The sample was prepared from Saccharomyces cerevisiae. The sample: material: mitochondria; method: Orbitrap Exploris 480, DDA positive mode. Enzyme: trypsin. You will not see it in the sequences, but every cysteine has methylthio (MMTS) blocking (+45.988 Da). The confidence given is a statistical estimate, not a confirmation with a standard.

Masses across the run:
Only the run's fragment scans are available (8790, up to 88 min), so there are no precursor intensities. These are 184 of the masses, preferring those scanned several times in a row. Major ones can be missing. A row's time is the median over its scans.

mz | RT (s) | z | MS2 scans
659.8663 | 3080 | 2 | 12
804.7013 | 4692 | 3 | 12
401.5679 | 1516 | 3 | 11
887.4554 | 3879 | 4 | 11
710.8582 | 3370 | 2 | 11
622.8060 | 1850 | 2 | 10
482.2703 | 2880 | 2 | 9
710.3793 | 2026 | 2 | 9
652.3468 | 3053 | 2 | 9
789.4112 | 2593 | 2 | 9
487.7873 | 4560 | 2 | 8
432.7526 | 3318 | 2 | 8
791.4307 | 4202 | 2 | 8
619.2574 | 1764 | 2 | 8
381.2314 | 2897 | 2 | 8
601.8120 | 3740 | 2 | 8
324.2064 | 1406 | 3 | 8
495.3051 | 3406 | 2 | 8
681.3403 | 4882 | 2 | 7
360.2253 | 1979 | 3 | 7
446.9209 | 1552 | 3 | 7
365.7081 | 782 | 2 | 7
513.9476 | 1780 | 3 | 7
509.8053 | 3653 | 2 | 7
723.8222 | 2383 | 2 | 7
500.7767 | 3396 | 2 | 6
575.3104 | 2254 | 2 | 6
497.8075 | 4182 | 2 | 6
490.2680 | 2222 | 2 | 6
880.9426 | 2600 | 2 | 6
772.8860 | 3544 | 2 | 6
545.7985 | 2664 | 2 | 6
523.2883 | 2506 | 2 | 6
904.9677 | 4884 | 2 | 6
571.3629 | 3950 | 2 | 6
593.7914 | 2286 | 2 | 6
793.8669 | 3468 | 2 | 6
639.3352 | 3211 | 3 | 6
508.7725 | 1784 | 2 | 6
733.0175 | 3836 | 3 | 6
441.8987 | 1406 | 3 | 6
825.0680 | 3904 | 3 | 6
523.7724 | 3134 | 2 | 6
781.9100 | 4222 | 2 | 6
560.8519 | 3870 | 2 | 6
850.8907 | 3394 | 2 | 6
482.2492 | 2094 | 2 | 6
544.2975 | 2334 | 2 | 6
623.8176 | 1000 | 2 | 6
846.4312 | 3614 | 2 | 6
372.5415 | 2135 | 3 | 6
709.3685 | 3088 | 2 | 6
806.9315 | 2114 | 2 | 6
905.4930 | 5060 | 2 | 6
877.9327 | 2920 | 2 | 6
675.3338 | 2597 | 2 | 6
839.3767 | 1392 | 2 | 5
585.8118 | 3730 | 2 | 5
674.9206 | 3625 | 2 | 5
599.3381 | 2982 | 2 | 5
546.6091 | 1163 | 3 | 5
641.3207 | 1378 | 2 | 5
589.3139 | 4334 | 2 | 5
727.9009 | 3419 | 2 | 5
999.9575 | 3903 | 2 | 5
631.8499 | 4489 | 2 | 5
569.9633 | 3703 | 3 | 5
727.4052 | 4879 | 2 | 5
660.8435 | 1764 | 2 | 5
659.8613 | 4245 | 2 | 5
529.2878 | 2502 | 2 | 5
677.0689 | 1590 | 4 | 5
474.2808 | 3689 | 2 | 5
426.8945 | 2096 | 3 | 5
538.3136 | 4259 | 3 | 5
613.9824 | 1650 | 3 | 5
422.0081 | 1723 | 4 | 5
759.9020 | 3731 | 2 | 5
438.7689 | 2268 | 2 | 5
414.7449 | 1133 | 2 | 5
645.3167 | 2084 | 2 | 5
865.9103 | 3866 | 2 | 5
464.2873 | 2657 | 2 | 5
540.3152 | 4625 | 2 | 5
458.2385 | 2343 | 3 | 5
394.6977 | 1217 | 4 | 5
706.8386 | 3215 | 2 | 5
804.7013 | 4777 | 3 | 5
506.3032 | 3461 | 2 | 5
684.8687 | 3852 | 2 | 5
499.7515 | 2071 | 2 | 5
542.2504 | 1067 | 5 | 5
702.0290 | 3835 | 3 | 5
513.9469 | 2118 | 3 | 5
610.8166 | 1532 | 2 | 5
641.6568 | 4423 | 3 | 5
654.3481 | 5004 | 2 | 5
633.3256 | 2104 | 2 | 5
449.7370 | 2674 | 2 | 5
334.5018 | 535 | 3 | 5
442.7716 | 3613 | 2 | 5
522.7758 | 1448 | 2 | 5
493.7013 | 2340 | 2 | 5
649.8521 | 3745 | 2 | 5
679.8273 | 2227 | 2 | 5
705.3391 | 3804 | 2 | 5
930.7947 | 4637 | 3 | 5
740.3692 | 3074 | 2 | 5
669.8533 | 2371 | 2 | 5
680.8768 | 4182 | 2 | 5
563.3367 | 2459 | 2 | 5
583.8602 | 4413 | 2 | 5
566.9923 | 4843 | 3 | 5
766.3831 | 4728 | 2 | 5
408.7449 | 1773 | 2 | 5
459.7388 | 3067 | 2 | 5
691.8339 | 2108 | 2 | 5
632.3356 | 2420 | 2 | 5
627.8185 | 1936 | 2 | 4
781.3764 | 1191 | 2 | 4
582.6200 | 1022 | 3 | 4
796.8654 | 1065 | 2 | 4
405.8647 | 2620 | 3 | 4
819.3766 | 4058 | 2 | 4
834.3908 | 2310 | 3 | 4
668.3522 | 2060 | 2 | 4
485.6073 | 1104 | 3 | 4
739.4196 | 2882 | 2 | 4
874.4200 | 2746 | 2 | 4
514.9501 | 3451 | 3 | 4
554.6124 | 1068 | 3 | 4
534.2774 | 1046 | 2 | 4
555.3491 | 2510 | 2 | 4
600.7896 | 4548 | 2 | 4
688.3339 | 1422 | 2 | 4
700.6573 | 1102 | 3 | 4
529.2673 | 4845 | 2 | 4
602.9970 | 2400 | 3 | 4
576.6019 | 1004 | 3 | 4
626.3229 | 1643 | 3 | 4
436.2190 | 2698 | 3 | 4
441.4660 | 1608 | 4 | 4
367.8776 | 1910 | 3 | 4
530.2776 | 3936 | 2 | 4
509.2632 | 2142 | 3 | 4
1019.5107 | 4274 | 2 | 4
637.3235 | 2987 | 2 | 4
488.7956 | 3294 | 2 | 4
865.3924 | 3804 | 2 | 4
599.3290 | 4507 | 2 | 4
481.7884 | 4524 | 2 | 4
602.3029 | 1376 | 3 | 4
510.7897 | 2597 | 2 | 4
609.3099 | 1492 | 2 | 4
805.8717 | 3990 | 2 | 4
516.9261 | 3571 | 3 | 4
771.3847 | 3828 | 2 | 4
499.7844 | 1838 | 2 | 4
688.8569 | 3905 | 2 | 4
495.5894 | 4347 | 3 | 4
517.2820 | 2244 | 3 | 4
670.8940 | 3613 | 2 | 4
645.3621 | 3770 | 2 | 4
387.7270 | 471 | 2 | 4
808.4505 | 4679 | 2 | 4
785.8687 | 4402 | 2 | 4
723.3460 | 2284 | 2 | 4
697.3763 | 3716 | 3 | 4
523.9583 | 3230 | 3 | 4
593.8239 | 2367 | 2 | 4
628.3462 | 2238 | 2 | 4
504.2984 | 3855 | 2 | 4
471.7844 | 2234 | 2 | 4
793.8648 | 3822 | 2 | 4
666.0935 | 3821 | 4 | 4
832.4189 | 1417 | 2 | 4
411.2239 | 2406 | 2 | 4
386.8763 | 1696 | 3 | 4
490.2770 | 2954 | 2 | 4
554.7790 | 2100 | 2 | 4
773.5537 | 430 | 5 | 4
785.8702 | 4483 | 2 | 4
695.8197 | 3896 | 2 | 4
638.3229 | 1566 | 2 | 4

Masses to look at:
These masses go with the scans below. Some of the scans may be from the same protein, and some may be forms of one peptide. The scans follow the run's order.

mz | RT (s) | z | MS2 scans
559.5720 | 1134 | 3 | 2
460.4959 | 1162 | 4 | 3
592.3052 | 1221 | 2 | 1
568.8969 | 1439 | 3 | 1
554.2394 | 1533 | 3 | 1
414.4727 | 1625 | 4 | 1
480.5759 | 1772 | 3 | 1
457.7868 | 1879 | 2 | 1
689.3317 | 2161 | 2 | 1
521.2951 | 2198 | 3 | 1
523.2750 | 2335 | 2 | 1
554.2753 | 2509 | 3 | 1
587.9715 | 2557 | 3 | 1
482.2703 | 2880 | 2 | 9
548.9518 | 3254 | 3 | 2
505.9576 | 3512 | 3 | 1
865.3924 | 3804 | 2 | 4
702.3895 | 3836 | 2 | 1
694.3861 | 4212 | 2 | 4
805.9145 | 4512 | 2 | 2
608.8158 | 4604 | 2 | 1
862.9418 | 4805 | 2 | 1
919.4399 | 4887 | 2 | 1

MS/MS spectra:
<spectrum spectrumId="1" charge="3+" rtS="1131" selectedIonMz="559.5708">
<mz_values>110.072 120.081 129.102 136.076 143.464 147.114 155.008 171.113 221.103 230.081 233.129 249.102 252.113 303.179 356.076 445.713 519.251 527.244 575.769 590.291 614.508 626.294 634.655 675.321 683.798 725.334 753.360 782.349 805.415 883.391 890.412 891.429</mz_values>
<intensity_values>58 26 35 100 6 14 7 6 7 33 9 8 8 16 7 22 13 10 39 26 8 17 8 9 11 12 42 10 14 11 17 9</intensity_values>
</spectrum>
Interpreted peaks:
  303.179 y2 +QR
  519.251 y4 +SE
  590.291 y5 +A
  753.360 y6 +Y
  890.412 y7 +H
  445.713 y7^2+
  527.244 y8^2+ +Y
  575.769 y9^2+ +P
  626.294 y10^2+ +T
  683.798 y11^2+ +D
  110.072 immonium H
  136.076 immonium Y
Best candidate: YM(+15.99)DTPYHYASEQR
P(correct): 0.99
Source protein: Membrane-anchored lipid-binding protein LAM5 (LAM5, P43560)

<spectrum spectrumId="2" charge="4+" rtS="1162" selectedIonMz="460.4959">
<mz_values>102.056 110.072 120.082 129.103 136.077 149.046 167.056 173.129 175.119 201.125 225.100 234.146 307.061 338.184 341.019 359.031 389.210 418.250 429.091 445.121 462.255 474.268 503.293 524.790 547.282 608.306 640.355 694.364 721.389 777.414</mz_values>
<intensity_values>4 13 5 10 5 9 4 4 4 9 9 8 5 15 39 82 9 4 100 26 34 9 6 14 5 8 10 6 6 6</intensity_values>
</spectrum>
Interpreted peaks:
  175.119 y1 +R
  503.293 y4 +NTL
  640.355 y5 +H
  777.414 y6 +H
  389.210 y6^2+
  474.268 y8^2+ +GI
  524.790 y9^2+ +T
  225.100 b2 +SH
  338.184 b3 +I
  694.364 y12-NH3^2+
  102.056 immonium E
  110.072 immonium H
Best candidate: SHIPENLTGIHHNTLR
P(correct): 0.99
Source protein: Glucosidase 2 subunit alpha (ROT2, P38138)

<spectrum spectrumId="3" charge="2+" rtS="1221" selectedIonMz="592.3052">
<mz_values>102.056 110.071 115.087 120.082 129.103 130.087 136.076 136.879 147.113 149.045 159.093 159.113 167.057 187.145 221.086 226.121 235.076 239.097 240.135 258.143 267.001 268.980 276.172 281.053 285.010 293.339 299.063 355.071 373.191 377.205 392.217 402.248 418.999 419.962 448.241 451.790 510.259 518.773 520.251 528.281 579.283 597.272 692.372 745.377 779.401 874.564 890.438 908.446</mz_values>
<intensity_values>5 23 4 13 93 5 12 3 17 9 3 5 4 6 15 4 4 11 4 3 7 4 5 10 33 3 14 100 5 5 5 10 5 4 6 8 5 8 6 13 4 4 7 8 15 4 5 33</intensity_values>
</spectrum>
Interpreted peaks:
  147.113 y1 +K
  377.205 y3 +TE
  448.241 y4 +A
  579.283 y5 +M
  692.372 y6 +L
  779.401 y7 +S
  518.773 y9^2+ +KE
  276.172 b2 +FK
  129.103 y1-H2O
  130.087 y1-NH3
  258.143 y2-H2O
  510.259 y9-NH3^2+
  102.056 immonium E
  120.082 immonium F
Best candidate: FKESLMATEK
P(correct): 0.99
Source protein: Cytochrome c oxidase subunit 13, mitochondrial (COX13, P32799)

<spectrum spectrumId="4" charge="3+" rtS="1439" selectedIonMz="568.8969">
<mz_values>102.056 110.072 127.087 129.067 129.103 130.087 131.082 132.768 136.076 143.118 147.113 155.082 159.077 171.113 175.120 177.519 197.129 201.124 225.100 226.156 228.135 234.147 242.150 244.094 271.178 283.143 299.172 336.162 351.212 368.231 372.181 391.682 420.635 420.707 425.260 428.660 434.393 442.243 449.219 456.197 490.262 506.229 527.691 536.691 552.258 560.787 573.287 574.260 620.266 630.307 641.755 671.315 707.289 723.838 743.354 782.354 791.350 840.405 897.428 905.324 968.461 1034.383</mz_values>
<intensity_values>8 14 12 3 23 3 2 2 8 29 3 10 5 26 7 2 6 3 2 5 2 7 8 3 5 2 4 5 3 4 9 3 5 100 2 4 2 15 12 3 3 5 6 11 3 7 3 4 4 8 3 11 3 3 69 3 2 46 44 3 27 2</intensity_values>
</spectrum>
Interpreted peaks:
  175.120 y1 +R
  425.260 y3 +HL
  574.260 y4 +C
  671.315 y5 +P
  336.162 y5^2+
  641.755 y10^2+
  159.077 b2 +TG
  905.324 b8
  1034.383 b9 +E
  271.178 y2-NH3
  782.354 y6-H2O
  391.682 y6-H2O^2+
  131.082 a2
  102.056 immonium E
  110.072 immonium H
  136.076 immonium Y
Best candidate: TGTYHDDDEPCHLR
P(correct): 0.90
Source protein: Probable electron transfer flavoprotein-ubiquinone oxidoreductase, mitochondrial (CIR2, Q08822)

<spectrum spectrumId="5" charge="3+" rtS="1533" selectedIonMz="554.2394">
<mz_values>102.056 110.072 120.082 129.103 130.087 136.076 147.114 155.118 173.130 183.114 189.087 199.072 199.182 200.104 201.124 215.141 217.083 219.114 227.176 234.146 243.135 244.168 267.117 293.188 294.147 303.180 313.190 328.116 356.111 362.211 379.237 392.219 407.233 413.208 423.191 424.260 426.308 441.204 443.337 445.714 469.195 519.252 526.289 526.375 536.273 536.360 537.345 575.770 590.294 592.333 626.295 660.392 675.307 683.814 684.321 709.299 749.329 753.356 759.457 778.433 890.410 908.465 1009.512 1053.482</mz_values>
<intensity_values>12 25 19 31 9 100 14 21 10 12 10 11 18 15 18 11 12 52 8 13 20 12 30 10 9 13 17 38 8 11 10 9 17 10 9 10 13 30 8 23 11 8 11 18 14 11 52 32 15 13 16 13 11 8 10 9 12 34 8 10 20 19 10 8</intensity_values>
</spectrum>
Relative to scan 1, the neutral mass is about 15.99 Da lighter. The peaks in common include scan 1's y4, y5, y6, y7, y7^2+, y9^2+, y10^2+ and y11^2+.
Interpreted peaks:
  303.180 y2 +QR
  519.252 y4 +SE
  590.294 y5 +A
  753.356 y6 +Y
  890.410 y7 +H
  445.714 y7^2+
  1053.482 y8 +Y
  575.770 y9^2+ +P
  626.295 y10^2+ +T
  683.814 y11^2+ +D
  749.329 y12^2+ +M
  267.117 a2
  102.056 immonium E
  110.072 immonium H
  136.076 immonium Y
  684.321 y11^2+ 13C
Best candidate: YMDTPYHYASEQR
P(correct): 0.99
Source protein: Membrane-anchored lipid-binding protein LAM5 (LAM5, P43560)

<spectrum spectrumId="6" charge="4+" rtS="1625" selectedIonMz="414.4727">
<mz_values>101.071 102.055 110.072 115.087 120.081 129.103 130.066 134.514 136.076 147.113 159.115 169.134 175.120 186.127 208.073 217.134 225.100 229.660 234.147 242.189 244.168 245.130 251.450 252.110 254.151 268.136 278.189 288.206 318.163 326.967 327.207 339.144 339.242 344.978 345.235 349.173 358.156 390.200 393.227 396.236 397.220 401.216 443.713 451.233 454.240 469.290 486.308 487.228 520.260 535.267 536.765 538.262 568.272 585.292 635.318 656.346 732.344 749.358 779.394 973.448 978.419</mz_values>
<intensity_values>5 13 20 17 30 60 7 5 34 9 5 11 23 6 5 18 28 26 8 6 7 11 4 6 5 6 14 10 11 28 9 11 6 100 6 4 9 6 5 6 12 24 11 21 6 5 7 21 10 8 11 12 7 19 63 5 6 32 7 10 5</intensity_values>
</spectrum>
Interpreted peaks:
  175.120 y1 +R
  451.233 y3 +FE
  538.262 y4 +S
  635.318 y5 +P
  318.163 y5^2+
  749.358 y6 +N
  443.713 y7^2+ +H
  973.448 y8 +S
  487.228 y8^2+
  536.765 y9^2+ +V
  585.292 y10^2+ +P
  242.189 b2 +LK
  339.242 b3 +P
  486.308 b4 +F
  520.260 y4-H2O
  732.344 y6-NH3
  469.290 b4-NH3
  339.144 internal-SHN
  535.267 internal-PVSHN
  102.055 immonium E
  110.072 immonium H
  120.081 immonium F
Best candidate: LKPFPVSHNPSFER
P(correct): 0.99
Source protein: UDP-N-acetylglucosamine transferase subunit ALG13 (ALG13, P53178)

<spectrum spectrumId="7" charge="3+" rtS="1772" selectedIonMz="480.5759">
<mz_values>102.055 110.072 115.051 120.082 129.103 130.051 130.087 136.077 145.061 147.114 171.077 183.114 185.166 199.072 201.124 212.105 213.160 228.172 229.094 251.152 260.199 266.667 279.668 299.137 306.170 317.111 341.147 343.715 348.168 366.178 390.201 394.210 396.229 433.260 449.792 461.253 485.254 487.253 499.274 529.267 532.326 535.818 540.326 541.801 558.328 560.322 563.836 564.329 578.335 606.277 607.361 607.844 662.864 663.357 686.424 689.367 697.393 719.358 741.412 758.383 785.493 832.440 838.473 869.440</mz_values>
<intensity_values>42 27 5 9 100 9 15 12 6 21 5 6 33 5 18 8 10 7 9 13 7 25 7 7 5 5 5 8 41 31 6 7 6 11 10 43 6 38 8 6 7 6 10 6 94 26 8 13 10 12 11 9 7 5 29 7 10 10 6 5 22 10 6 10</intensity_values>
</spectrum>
Interpreted peaks:
  147.114 y1 +K
  606.277 y5
  719.358 y6 +L
  832.440 y7 +I
  485.254 y8^2+ +H
  541.801 y9^2+ +L
  229.094 b2 +NN
  129.103 y1-H2O
  130.087 y1-NH3
  102.055 immonium E
  110.072 immonium H
Best candidate: NNELHILDEQSK
P(correct): 0.90
Source protein: ER membrane protein complex subunit 1 (EMC1, P25574)

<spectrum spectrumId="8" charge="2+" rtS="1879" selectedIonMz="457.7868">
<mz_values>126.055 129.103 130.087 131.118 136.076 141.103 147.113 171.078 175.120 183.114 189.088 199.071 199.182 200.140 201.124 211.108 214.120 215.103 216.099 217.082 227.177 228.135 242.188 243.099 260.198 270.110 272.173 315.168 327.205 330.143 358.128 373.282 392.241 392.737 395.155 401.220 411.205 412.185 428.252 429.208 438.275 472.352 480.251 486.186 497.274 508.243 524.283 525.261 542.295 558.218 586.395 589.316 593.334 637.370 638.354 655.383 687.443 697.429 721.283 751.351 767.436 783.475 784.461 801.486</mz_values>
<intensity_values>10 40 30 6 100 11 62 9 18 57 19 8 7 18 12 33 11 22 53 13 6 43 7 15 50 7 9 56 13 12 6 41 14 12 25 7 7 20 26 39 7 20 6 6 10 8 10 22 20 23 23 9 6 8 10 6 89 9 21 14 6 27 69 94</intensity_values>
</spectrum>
Interpreted peaks:
  147.113 y1 +K
  260.198 y2 +L
  373.282 y3 +I
  472.352 y4 +V
  586.395 y5 +N
  687.443 y6 +T
  801.486 y7 +N
  228.135 b2 +LN
  542.295 b5 +TNV
  655.383 b6 +I
  129.103 y1-H2O
  130.087 y1-NH3
  242.188 y2-H2O
  783.475 y7-H2O
  784.461 y7-NH3
  392.241 y7-H2O^2+
  392.737 y7-NH3^2+
  211.108 b2-NH3
  524.283 b5-H2O
  637.370 b6-H2O
  638.354 b6-NH3
  200.140 a2
  199.182 internal-IL-CO
  214.120 internal-NV
  216.099 internal-NT
  227.177 internal-IL
  315.168 internal-TNV
  327.205 internal-NVI
  330.143 internal-NTN
  428.252 internal-TNVI
  429.208 internal-NTNV
Best candidate: LNTNVILK
P(correct): 0.99
Source protein: Threonine dehydratase, mitochondrial (ILV1, P00927)

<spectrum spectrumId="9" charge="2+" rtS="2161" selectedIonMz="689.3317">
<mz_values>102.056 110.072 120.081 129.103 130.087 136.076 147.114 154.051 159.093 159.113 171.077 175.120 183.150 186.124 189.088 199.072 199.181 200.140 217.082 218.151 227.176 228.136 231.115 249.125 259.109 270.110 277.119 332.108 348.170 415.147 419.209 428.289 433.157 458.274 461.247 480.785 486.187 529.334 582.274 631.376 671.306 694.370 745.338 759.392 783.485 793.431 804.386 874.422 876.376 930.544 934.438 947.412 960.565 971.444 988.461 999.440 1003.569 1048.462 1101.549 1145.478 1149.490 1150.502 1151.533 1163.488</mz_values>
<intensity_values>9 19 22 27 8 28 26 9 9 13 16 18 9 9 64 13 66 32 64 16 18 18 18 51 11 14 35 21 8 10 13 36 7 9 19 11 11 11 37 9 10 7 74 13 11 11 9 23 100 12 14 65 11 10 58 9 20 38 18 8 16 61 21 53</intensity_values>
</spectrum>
Interpreted peaks:
  147.114 y1 +K
  218.151 y2 +A
  428.289 y4 +PI
  529.334 y5 +T
  759.392 y7 +DD
  874.422 y8 +D
  988.461 y9 +N
  1101.549 y10 +I
  277.119 b2 +EF
  129.103 y1-H2O
  130.087 y1-NH3
  200.140 y2-H2O
  971.444 y9-NH3
  259.109 b2-H2O
  102.056 a1
  249.125 a2
  332.108 internal-DDT
  120.081 immonium F
Best candidate: EFINDDDTPIAK
P(correct): 0.99
Source protein: Nicotinamide riboside kinase (NRK1, P53915)

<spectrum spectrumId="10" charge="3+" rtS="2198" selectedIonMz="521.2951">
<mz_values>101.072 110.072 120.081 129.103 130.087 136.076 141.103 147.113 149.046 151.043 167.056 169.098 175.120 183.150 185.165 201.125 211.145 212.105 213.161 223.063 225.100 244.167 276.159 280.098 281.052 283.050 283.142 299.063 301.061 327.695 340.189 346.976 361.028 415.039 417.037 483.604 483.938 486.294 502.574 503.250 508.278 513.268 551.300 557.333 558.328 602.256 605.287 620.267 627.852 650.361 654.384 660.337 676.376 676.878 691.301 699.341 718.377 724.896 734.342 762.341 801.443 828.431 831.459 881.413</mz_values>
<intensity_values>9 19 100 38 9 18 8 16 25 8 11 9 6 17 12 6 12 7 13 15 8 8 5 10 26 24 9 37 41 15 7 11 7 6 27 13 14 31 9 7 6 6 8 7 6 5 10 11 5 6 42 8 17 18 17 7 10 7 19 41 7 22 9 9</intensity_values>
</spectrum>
Interpreted peaks:
  147.113 y1 +K
  513.268 y5
  660.337 y6 +F
  828.431 y8 +PA
  627.852 y12^2+
  676.376 y13^2+ +P
  724.896 y14^2+ +P
  483.604 y14^3+
  211.145 b2 +LP
  129.103 y1-H2O
  130.087 y1-NH3
  183.150 a2
  283.142 internal-PNA
  120.081 immonium F
  483.938 y14^3+ 13C
  676.878 y13^2+ 13C
Best candidate: LPPNALKPAFGPPDK
P(correct): 0.95
Source protein: Cytochrome c oxidase subunit 13, mitochondrial (COX13, P32799)

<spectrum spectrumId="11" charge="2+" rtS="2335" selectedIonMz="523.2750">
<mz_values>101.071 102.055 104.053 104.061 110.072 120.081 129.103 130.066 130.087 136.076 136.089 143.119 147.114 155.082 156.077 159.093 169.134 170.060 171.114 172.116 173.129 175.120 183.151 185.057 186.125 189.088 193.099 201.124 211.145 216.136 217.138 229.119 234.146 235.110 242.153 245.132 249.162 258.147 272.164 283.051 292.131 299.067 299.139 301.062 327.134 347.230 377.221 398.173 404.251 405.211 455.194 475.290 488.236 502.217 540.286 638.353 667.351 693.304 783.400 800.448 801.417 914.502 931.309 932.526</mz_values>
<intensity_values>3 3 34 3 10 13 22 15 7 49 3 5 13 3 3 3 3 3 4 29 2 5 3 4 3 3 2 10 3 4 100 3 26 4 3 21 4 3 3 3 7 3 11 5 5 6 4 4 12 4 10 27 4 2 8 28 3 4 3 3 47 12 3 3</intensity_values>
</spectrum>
Interpreted peaks:
  147.114 y1 +K
  234.146 y2 +S
  347.230 y3 +I
  404.251 y4 +G
  475.290 y5 +A
  638.353 y6 +Y
  801.417 y7 +Y
  914.502 y8 +L
  245.132 b2 +ML
  129.103 y1-H2O
  130.087 y1-NH3
  216.136 y2-H2O
  783.400 y7-H2O
  217.138 a2
  143.119 internal-GI-CO
  171.114 internal-GI
  173.129 internal-IS-CO
  201.124 internal-IS
  235.110 internal-YA
  242.153 internal-AGI
  258.147 internal-GIS
  292.131 internal-YAG
  299.139 internal-YY-CO
  327.134 internal-YY
  398.173 internal-YYA
  455.194 internal-YYAG
  104.053 immonium M
  136.076 immonium Y
Best candidate: MLYYAGISK
P(correct): 0.99
Source protein: Ribosome-releasing factor 2, mitochondrial (MEF2, P39677)

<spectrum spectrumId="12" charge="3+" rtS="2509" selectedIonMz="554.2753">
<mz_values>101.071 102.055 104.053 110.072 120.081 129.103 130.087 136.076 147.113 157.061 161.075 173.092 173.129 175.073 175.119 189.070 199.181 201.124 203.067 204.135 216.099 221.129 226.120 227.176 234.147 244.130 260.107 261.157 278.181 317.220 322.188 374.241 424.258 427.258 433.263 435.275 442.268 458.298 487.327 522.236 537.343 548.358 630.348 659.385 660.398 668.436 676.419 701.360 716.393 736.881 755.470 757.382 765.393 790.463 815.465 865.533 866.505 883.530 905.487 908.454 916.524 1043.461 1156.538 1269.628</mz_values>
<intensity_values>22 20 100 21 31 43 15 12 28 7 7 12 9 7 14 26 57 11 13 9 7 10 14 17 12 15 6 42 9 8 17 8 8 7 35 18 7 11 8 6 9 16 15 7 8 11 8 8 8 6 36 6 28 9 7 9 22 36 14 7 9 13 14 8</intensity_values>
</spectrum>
Interpreted peaks:
  147.113 y1 +K
  261.157 y2 +N
  374.241 y3 +I
  487.327 y4 +L
  716.393 y6 +ND
  815.465 y7 +V
  701.360 y12^2+
  736.881 y13^2+ +A
  765.393 y14^2+ +G
  189.070 b2 +MG
  260.107 b3 +A
  129.103 y1-H2O
  130.087 y1-NH3
  244.130 y2-NH3
  161.075 a2
  216.099 internal-GAS
  104.053 immonium M
  110.072 immonium H
  120.081 immonium F
Best candidate: MGASFNHTVNDLINK
P(correct): 0.99
Source protein: Ribosome-releasing factor 2, mitochondrial (MEF2, P39677)

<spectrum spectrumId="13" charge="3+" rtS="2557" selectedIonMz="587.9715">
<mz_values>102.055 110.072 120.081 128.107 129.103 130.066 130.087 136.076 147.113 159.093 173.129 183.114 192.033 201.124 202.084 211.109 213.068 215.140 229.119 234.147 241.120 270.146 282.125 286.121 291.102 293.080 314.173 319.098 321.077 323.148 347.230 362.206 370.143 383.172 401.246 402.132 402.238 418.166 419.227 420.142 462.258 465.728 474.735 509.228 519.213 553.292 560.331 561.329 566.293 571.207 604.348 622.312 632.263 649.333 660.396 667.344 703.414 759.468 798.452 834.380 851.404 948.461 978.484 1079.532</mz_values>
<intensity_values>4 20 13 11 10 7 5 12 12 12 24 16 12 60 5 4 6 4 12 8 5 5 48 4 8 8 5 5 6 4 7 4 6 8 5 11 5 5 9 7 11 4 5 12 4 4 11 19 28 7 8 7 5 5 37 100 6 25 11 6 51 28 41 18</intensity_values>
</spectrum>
Interpreted peaks:
  147.113 y1 +K
  798.452 y7
  323.148 b3 +HGQ
  509.228 b4 +W
  622.312 b5 +L
  129.103 y1-H2O
  130.087 y1-NH3
  110.072 immonium H
  159.093 immonium W
Best candidate: HGQWLNDLTNSHLVK
P(correct): 0.90
Source protein: Vacuolar transporter chaperone complex subunit 2 (VTC2, P43585)

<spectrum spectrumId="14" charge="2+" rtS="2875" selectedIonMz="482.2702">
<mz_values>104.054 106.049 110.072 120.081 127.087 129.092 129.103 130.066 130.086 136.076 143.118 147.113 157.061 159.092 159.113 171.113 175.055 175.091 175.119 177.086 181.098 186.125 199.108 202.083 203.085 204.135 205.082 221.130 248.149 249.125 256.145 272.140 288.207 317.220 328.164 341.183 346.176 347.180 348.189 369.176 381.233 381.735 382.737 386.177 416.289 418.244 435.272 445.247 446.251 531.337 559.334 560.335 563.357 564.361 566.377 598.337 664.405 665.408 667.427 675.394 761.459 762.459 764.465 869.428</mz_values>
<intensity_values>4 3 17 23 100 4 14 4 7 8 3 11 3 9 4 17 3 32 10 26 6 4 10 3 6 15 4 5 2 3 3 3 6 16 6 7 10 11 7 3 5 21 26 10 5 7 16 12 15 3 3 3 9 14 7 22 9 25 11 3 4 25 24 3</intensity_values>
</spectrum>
Interpreted peaks: -
Best candidate: no reliable match

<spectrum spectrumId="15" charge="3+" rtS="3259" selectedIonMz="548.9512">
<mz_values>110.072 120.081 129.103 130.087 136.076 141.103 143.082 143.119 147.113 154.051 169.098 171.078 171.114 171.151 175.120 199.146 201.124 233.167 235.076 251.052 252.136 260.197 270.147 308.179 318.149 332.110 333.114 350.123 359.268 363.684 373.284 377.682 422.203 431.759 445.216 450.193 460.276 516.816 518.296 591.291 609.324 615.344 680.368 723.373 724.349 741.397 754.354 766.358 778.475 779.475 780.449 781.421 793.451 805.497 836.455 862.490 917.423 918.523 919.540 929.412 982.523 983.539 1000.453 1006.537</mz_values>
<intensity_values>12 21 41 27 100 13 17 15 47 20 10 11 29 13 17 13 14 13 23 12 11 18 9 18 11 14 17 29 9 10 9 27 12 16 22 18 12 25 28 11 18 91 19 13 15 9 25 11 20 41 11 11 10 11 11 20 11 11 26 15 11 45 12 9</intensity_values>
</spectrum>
Interpreted peaks:
  175.120 y1 +R
  518.296 y4 +TLE
  615.344 y5 +P
  308.179 y5^2+
  1006.537 y8 +DYL
  741.397 y12^2+
  754.354 b6
  377.682 b6^2+
  917.423 b7 +Y
  591.291 internal-PQLHD
  110.072 immonium H
  136.076 immonium Y
Best candidate: YPQLHDYLPTLER
P(correct): 0.99
Source protein: Fatty acid elongase 2 (ELO2, P25358)

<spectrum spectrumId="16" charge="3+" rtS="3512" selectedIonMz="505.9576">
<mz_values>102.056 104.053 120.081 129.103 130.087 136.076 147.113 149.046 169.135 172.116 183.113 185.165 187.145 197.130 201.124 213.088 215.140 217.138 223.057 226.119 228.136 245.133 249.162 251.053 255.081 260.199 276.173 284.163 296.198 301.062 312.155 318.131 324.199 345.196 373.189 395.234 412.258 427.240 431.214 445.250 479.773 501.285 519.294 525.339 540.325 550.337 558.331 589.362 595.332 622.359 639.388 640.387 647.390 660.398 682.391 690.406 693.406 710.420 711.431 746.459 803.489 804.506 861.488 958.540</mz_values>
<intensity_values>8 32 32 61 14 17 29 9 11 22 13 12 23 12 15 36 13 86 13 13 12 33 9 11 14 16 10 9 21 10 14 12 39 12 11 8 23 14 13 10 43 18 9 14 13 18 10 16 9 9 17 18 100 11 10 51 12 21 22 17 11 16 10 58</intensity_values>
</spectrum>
Interpreted peaks:
  147.113 y1 +K
  550.337 y5
  647.390 y6 +P
  324.199 y6^2+
  746.459 y7 +V
  861.488 y8 +D
  958.540 y9 +P
  479.773 y9^2+
  245.133 b2 +ML
  445.250 b4 +VT
  558.331 b5 +L
  129.103 y1-H2O
  130.087 y1-NH3
  427.240 b4-H2O
  540.325 b5-H2O
  217.138 a2
  169.135 internal-VP-CO
  183.113 internal-VT-H2O
  187.145 internal-TL-CO
  197.130 internal-VP
  201.124 internal-VT
  213.088 internal-PD
  215.140 internal-TL
  226.119 internal-PGA
  276.173 internal-FK
  312.155 internal-PDV
  373.189 internal-PGAF
  501.285 internal-PGAFK
  104.053 immonium M
  120.081 immonium F
Best candidate: MLVTLPDVPGAFKK
P(correct): 0.99
Source protein: Threonine dehydratase, mitochondrial (ILV1, P00927)

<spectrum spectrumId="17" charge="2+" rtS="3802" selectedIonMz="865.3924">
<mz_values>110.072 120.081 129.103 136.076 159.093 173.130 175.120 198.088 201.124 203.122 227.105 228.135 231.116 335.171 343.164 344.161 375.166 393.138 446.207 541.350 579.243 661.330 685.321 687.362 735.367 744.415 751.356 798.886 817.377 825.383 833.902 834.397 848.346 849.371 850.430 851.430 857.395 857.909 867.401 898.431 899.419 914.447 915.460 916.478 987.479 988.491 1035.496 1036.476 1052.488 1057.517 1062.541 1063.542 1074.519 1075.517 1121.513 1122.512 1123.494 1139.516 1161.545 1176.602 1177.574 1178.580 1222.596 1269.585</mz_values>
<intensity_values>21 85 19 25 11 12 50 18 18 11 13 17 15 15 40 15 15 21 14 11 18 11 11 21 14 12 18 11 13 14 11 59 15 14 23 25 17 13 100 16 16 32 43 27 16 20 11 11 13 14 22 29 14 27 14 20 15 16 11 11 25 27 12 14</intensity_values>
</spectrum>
Interpreted peaks: -
Best candidate: unidentified

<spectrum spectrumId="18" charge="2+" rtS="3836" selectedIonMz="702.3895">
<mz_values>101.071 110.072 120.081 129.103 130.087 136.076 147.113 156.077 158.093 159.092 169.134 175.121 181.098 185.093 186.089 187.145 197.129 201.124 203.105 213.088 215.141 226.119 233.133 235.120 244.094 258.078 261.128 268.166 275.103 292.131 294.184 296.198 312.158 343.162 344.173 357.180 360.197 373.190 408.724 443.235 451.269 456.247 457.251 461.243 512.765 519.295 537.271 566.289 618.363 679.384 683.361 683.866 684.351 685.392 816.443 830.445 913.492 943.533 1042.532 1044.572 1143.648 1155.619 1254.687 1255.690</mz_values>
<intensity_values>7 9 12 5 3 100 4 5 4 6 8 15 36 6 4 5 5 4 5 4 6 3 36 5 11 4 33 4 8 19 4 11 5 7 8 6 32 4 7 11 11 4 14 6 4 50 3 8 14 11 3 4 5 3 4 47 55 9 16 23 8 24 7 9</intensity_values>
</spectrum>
Interpreted peaks:
  147.113 y1 +K
  294.184 y2 +F
  519.295 y5 +PGA
  618.363 y6 +V
  830.445 y8 +PD
  943.533 y9 +L
  1044.572 y10 +T
  1143.648 y11 +V
  261.128 b2 +M(+15.99)L
  360.197 b3 +V
  461.243 b4 +T
  129.103 y1-H2O
  130.087 y1-NH3
  197.129 b2-CH4SO
  296.198 b3-CH4SO
  443.235 b4-H2O
  233.133 a2
  226.119 internal-PGA
  312.158 internal-PDV
  373.190 internal-PGAF
  537.271 internal-PDVPGA
  120.081 immonium F
Best candidate: M(+15.99)LVTLPDVPGAFK
P(correct): 0.90
Source protein: Threonine dehydratase, mitochondrial (ILV1, P00927)

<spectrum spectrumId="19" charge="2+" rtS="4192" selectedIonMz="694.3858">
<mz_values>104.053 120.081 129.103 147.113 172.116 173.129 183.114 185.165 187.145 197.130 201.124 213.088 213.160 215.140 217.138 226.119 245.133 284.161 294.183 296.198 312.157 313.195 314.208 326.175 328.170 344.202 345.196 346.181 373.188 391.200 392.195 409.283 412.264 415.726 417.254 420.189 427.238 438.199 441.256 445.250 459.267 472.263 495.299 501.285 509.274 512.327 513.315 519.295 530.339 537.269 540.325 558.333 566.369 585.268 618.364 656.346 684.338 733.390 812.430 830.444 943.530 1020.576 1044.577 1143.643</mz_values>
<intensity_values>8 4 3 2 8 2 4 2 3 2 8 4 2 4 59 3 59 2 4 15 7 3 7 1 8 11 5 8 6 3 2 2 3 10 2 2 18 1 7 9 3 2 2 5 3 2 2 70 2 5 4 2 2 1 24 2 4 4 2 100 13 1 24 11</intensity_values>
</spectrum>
Compared with scan 18, this peptide measures about 16.01 Da lighter. Shared peaks include that scan's y1, y2, y5, y6, y8, y9, y10 and y11.
Interpreted peaks:
  147.113 y1 +K
  294.183 y2 +F
  519.295 y5 +PGA
  618.364 y6 +V
  733.390 y7 +D
  830.444 y8 +P
  415.726 y8^2+
  943.530 y9 +L
  472.263 y9^2+
  1044.577 y10 +T
  1143.643 y11 +V
  245.133 b2 +ML
  344.202 b3 +V
  445.250 b4 +T
  558.333 b5 +L
  129.103 y1-H2O
  812.430 y8-H2O
  427.238 b4-H2O
  540.325 b5-H2O
  217.138 a2
  417.254 a4
  530.339 a5
  173.129 internal-VT-CO
  183.114 internal-VT-H2O
  185.165 internal-LV-CO
  187.145 internal-TL-CO
  197.130 internal-VP
  201.124 internal-VT
  213.088 internal-PD
  213.160 internal-LV
  215.140 internal-TL
  226.119 internal-PGA
  296.198 internal-LVT-H2O
  312.157 internal-PDV
  314.208 internal-LVT
  326.175 internal-LPD
  373.188 internal-PGAF
  537.269 internal-PDVPGA
  104.053 immonium M
  120.081 immonium F
Best candidate: MLVTLPDVPGAFK
P(correct): 0.99
Source protein: Threonine dehydratase, mitochondrial (ILV1, P00927)

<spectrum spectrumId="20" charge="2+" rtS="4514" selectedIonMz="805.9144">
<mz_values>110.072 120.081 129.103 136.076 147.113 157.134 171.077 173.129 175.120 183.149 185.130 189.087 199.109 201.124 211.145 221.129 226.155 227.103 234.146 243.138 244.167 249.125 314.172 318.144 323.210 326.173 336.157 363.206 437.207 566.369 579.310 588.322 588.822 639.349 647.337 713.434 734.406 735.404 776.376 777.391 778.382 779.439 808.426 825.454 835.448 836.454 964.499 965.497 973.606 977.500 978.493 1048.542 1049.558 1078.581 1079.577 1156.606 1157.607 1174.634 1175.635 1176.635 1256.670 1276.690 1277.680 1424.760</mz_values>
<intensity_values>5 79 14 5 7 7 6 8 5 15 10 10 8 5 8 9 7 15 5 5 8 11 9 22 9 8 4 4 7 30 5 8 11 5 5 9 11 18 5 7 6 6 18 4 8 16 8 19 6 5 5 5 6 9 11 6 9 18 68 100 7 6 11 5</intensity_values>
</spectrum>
Interpreted peaks:
  175.120 y1 +R
  734.406 y5
  835.448 y6 +T
  964.499 y7 +E
  1174.634 y9 +PL
  189.087 b2 +ST
  336.157 b3 +F
  437.207 b4 +T
  647.337 b6 +PL
  776.376 b7 +E
  1156.606 y9-H2O
  1157.607 y9-NH3
  579.310 y9-NH3^2+
  171.077 b2-H2O
  318.144 b3-H2O
  120.081 immonium F
  136.076 immonium Y
Best candidate: STFTPLETPWYLR
P(correct): 0.99
Source protein: ATPase synthesis protein 25, mitochondrial (ATP25, Q03153)

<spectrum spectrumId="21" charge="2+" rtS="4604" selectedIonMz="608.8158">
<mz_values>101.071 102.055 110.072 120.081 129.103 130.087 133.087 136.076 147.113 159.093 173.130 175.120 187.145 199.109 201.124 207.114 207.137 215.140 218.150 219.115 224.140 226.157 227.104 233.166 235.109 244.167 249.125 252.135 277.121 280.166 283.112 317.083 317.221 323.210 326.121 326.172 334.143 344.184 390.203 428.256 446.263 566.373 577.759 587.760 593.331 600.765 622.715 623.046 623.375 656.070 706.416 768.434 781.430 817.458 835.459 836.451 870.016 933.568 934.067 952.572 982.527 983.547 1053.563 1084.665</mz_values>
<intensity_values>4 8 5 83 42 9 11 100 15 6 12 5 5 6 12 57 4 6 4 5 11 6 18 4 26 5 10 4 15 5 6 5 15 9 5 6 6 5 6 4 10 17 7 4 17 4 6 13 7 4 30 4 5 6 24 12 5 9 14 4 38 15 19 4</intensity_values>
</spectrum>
Interpreted peaks:
  147.113 y1 +K
  317.221 y3 +GL
  446.263 y4 +E
  593.331 y5 +F
  706.416 y6 +L
  835.459 y7 +E
  982.527 y8 +F
  1053.563 y9 +A
  235.109 b2 +YA
  129.103 y1-H2O
  130.087 y1-NH3
  428.256 y4-H2O
  207.114 a2
  219.115 internal-AF
  249.125 internal-FE-CO
  277.121 internal-FE
  334.143 internal-FEG
  390.203 internal-FEL
  102.055 immonium E
  120.081 immonium F
  136.076 immonium Y
Best candidate: YAFELFEGLK
P(correct): 0.99
Source protein: Branched-chain-amino-acid aminotransferase, mitochondrial (BAT1, P38891)

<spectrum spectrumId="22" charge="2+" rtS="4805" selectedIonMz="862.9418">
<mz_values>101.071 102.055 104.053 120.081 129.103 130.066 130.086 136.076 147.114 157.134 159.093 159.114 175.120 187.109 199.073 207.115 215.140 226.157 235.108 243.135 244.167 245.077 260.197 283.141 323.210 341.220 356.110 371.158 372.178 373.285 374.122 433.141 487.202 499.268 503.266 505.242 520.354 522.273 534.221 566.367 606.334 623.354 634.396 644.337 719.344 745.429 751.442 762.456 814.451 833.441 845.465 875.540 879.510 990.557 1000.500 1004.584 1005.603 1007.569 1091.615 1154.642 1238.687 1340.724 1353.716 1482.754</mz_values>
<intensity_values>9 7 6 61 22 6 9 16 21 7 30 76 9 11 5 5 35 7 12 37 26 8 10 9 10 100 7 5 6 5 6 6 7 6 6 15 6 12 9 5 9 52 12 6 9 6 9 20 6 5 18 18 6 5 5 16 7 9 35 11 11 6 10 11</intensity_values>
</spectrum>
Interpreted peaks:
  147.114 y1 +K
  260.197 y2 +I
  373.285 y3 +I
  520.354 y4 +F
  634.396 y5 +N
  762.456 y6 +Q
  875.540 y7 +I
  1004.584 y8 +E
  1091.615 y9 +S
  1238.687 y10 +F
  1353.716 y11 +D
  1482.754 y12 +E
  243.135 b2 +LE
  372.178 b3 +E
  487.202 b4 +D
  129.103 y1-H2O
  130.086 y1-NH3
  745.429 y6-NH3
  215.140 a2
  356.110 internal-EED-H2O
  374.122 internal-EED
  503.266 internal-IQNF
  101.071 immonium Q
  102.055 immonium E
  120.081 immonium F
Best candidate: LEEDFSEIQNFIIK
P(correct): 0.99
Source protein: Vacuolar transporter chaperone complex subunit 2 (VTC2, P43585)

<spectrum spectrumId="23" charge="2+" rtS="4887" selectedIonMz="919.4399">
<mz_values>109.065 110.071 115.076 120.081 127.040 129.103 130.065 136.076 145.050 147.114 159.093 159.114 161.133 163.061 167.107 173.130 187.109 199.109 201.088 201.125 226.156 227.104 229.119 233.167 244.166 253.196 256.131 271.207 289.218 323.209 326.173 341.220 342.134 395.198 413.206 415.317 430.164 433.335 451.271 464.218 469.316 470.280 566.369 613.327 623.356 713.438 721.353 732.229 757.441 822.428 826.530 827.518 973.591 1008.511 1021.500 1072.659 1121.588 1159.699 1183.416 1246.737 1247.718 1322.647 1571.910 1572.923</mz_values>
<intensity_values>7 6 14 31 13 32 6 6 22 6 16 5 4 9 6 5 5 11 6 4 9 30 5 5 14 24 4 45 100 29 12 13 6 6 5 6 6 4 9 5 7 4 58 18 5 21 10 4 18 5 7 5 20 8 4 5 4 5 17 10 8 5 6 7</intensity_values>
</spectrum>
Interpreted peaks:
  822.428 y6
  1008.511 y7 +W
  1121.588 y8 +L
  1322.647 y10 +NS
  201.088 b2 +AE
  136.076 immonium Y
  159.093 immonium W
Best candidate: AELDSNSLWNAYWLR
P(correct): 0.90
Source protein: ER membrane protein complex subunit 1 (EMC1, P25574)

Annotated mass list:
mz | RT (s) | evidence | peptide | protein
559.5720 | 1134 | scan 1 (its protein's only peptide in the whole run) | YM(+15.99)DTPYHYASEQR | LAM5 (rests on one peptide)
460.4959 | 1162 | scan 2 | SHIPENLTGIHHNTLR | ROT2
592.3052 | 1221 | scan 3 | FKESLMATEK | COX13
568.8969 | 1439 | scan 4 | TGTYHDDDEPCHLR | CIR2
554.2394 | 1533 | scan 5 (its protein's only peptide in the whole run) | YMDTPYHYASEQR | LAM5 (rests on one peptide)
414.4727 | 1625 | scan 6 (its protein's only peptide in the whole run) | LKPFPVSHNPSFER | ALG13 (rests on one peptide)
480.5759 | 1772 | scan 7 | NNELHILDEQSK | EMC1
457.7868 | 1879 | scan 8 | LNTNVILK | ILV1
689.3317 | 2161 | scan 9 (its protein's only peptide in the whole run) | EFINDDDTPIAK | NRK1 (rests on one peptide)
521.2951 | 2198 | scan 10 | LPPNALKPAFGPPDK | COX13
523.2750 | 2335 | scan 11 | MLYYAGISK | MEF2
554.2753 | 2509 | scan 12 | MGASFNHTVNDLINK | MEF2
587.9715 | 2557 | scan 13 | HGQWLNDLTNSHLVK | VTC2
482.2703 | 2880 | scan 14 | not assigned | -
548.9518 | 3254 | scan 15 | YPQLHDYLPTLER | ELO2
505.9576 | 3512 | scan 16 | MLVTLPDVPGAFKK | ILV1
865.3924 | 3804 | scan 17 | not assigned | -
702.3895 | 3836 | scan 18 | M(+15.99)LVTLPDVPGAFK | ILV1
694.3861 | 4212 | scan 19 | MLVTLPDVPGAFK | ILV1
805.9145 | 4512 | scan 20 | STFTPLETPWYLR | ATP25
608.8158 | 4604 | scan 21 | YAFELFEGLK | BAT1
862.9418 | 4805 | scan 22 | LEEDFSEIQNFIIK | VTC2
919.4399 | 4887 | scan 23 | AELDSNSLWNAYWLR | EMC1

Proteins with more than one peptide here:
- Scans 3 and 10: 2 peptides of Cytochrome c oxidase subunit 13, mitochondrial (COX13, P32799). These scans cover residues 13-27 and 33-42 of its 129 residues.
- Scans 7 and 23: 2 peptides of ER membrane protein complex subunit 1 (EMC1, P25574). These scans cover residues 150-161 and 241-255 of its 760 residues.
- Scans 8, 16, 18 and 19: 3 peptides of Threonine dehydratase, mitochondrial (ILV1, P00927). These scans cover residues 91-98 and 395-408 of its 576 residues.
- Scans 11 and 12: 2 peptides of Ribosome-releasing factor 2, mitochondrial (MEF2, P39677). These scans cover residues 61-69 and 170-184 of its 819 residues.
- Scans 13 and 22: 2 peptides of Vacuolar transporter chaperone complex subunit 2 (VTC2, P43585). These scans cover residues 380-393 and 501-515 of its 828 residues.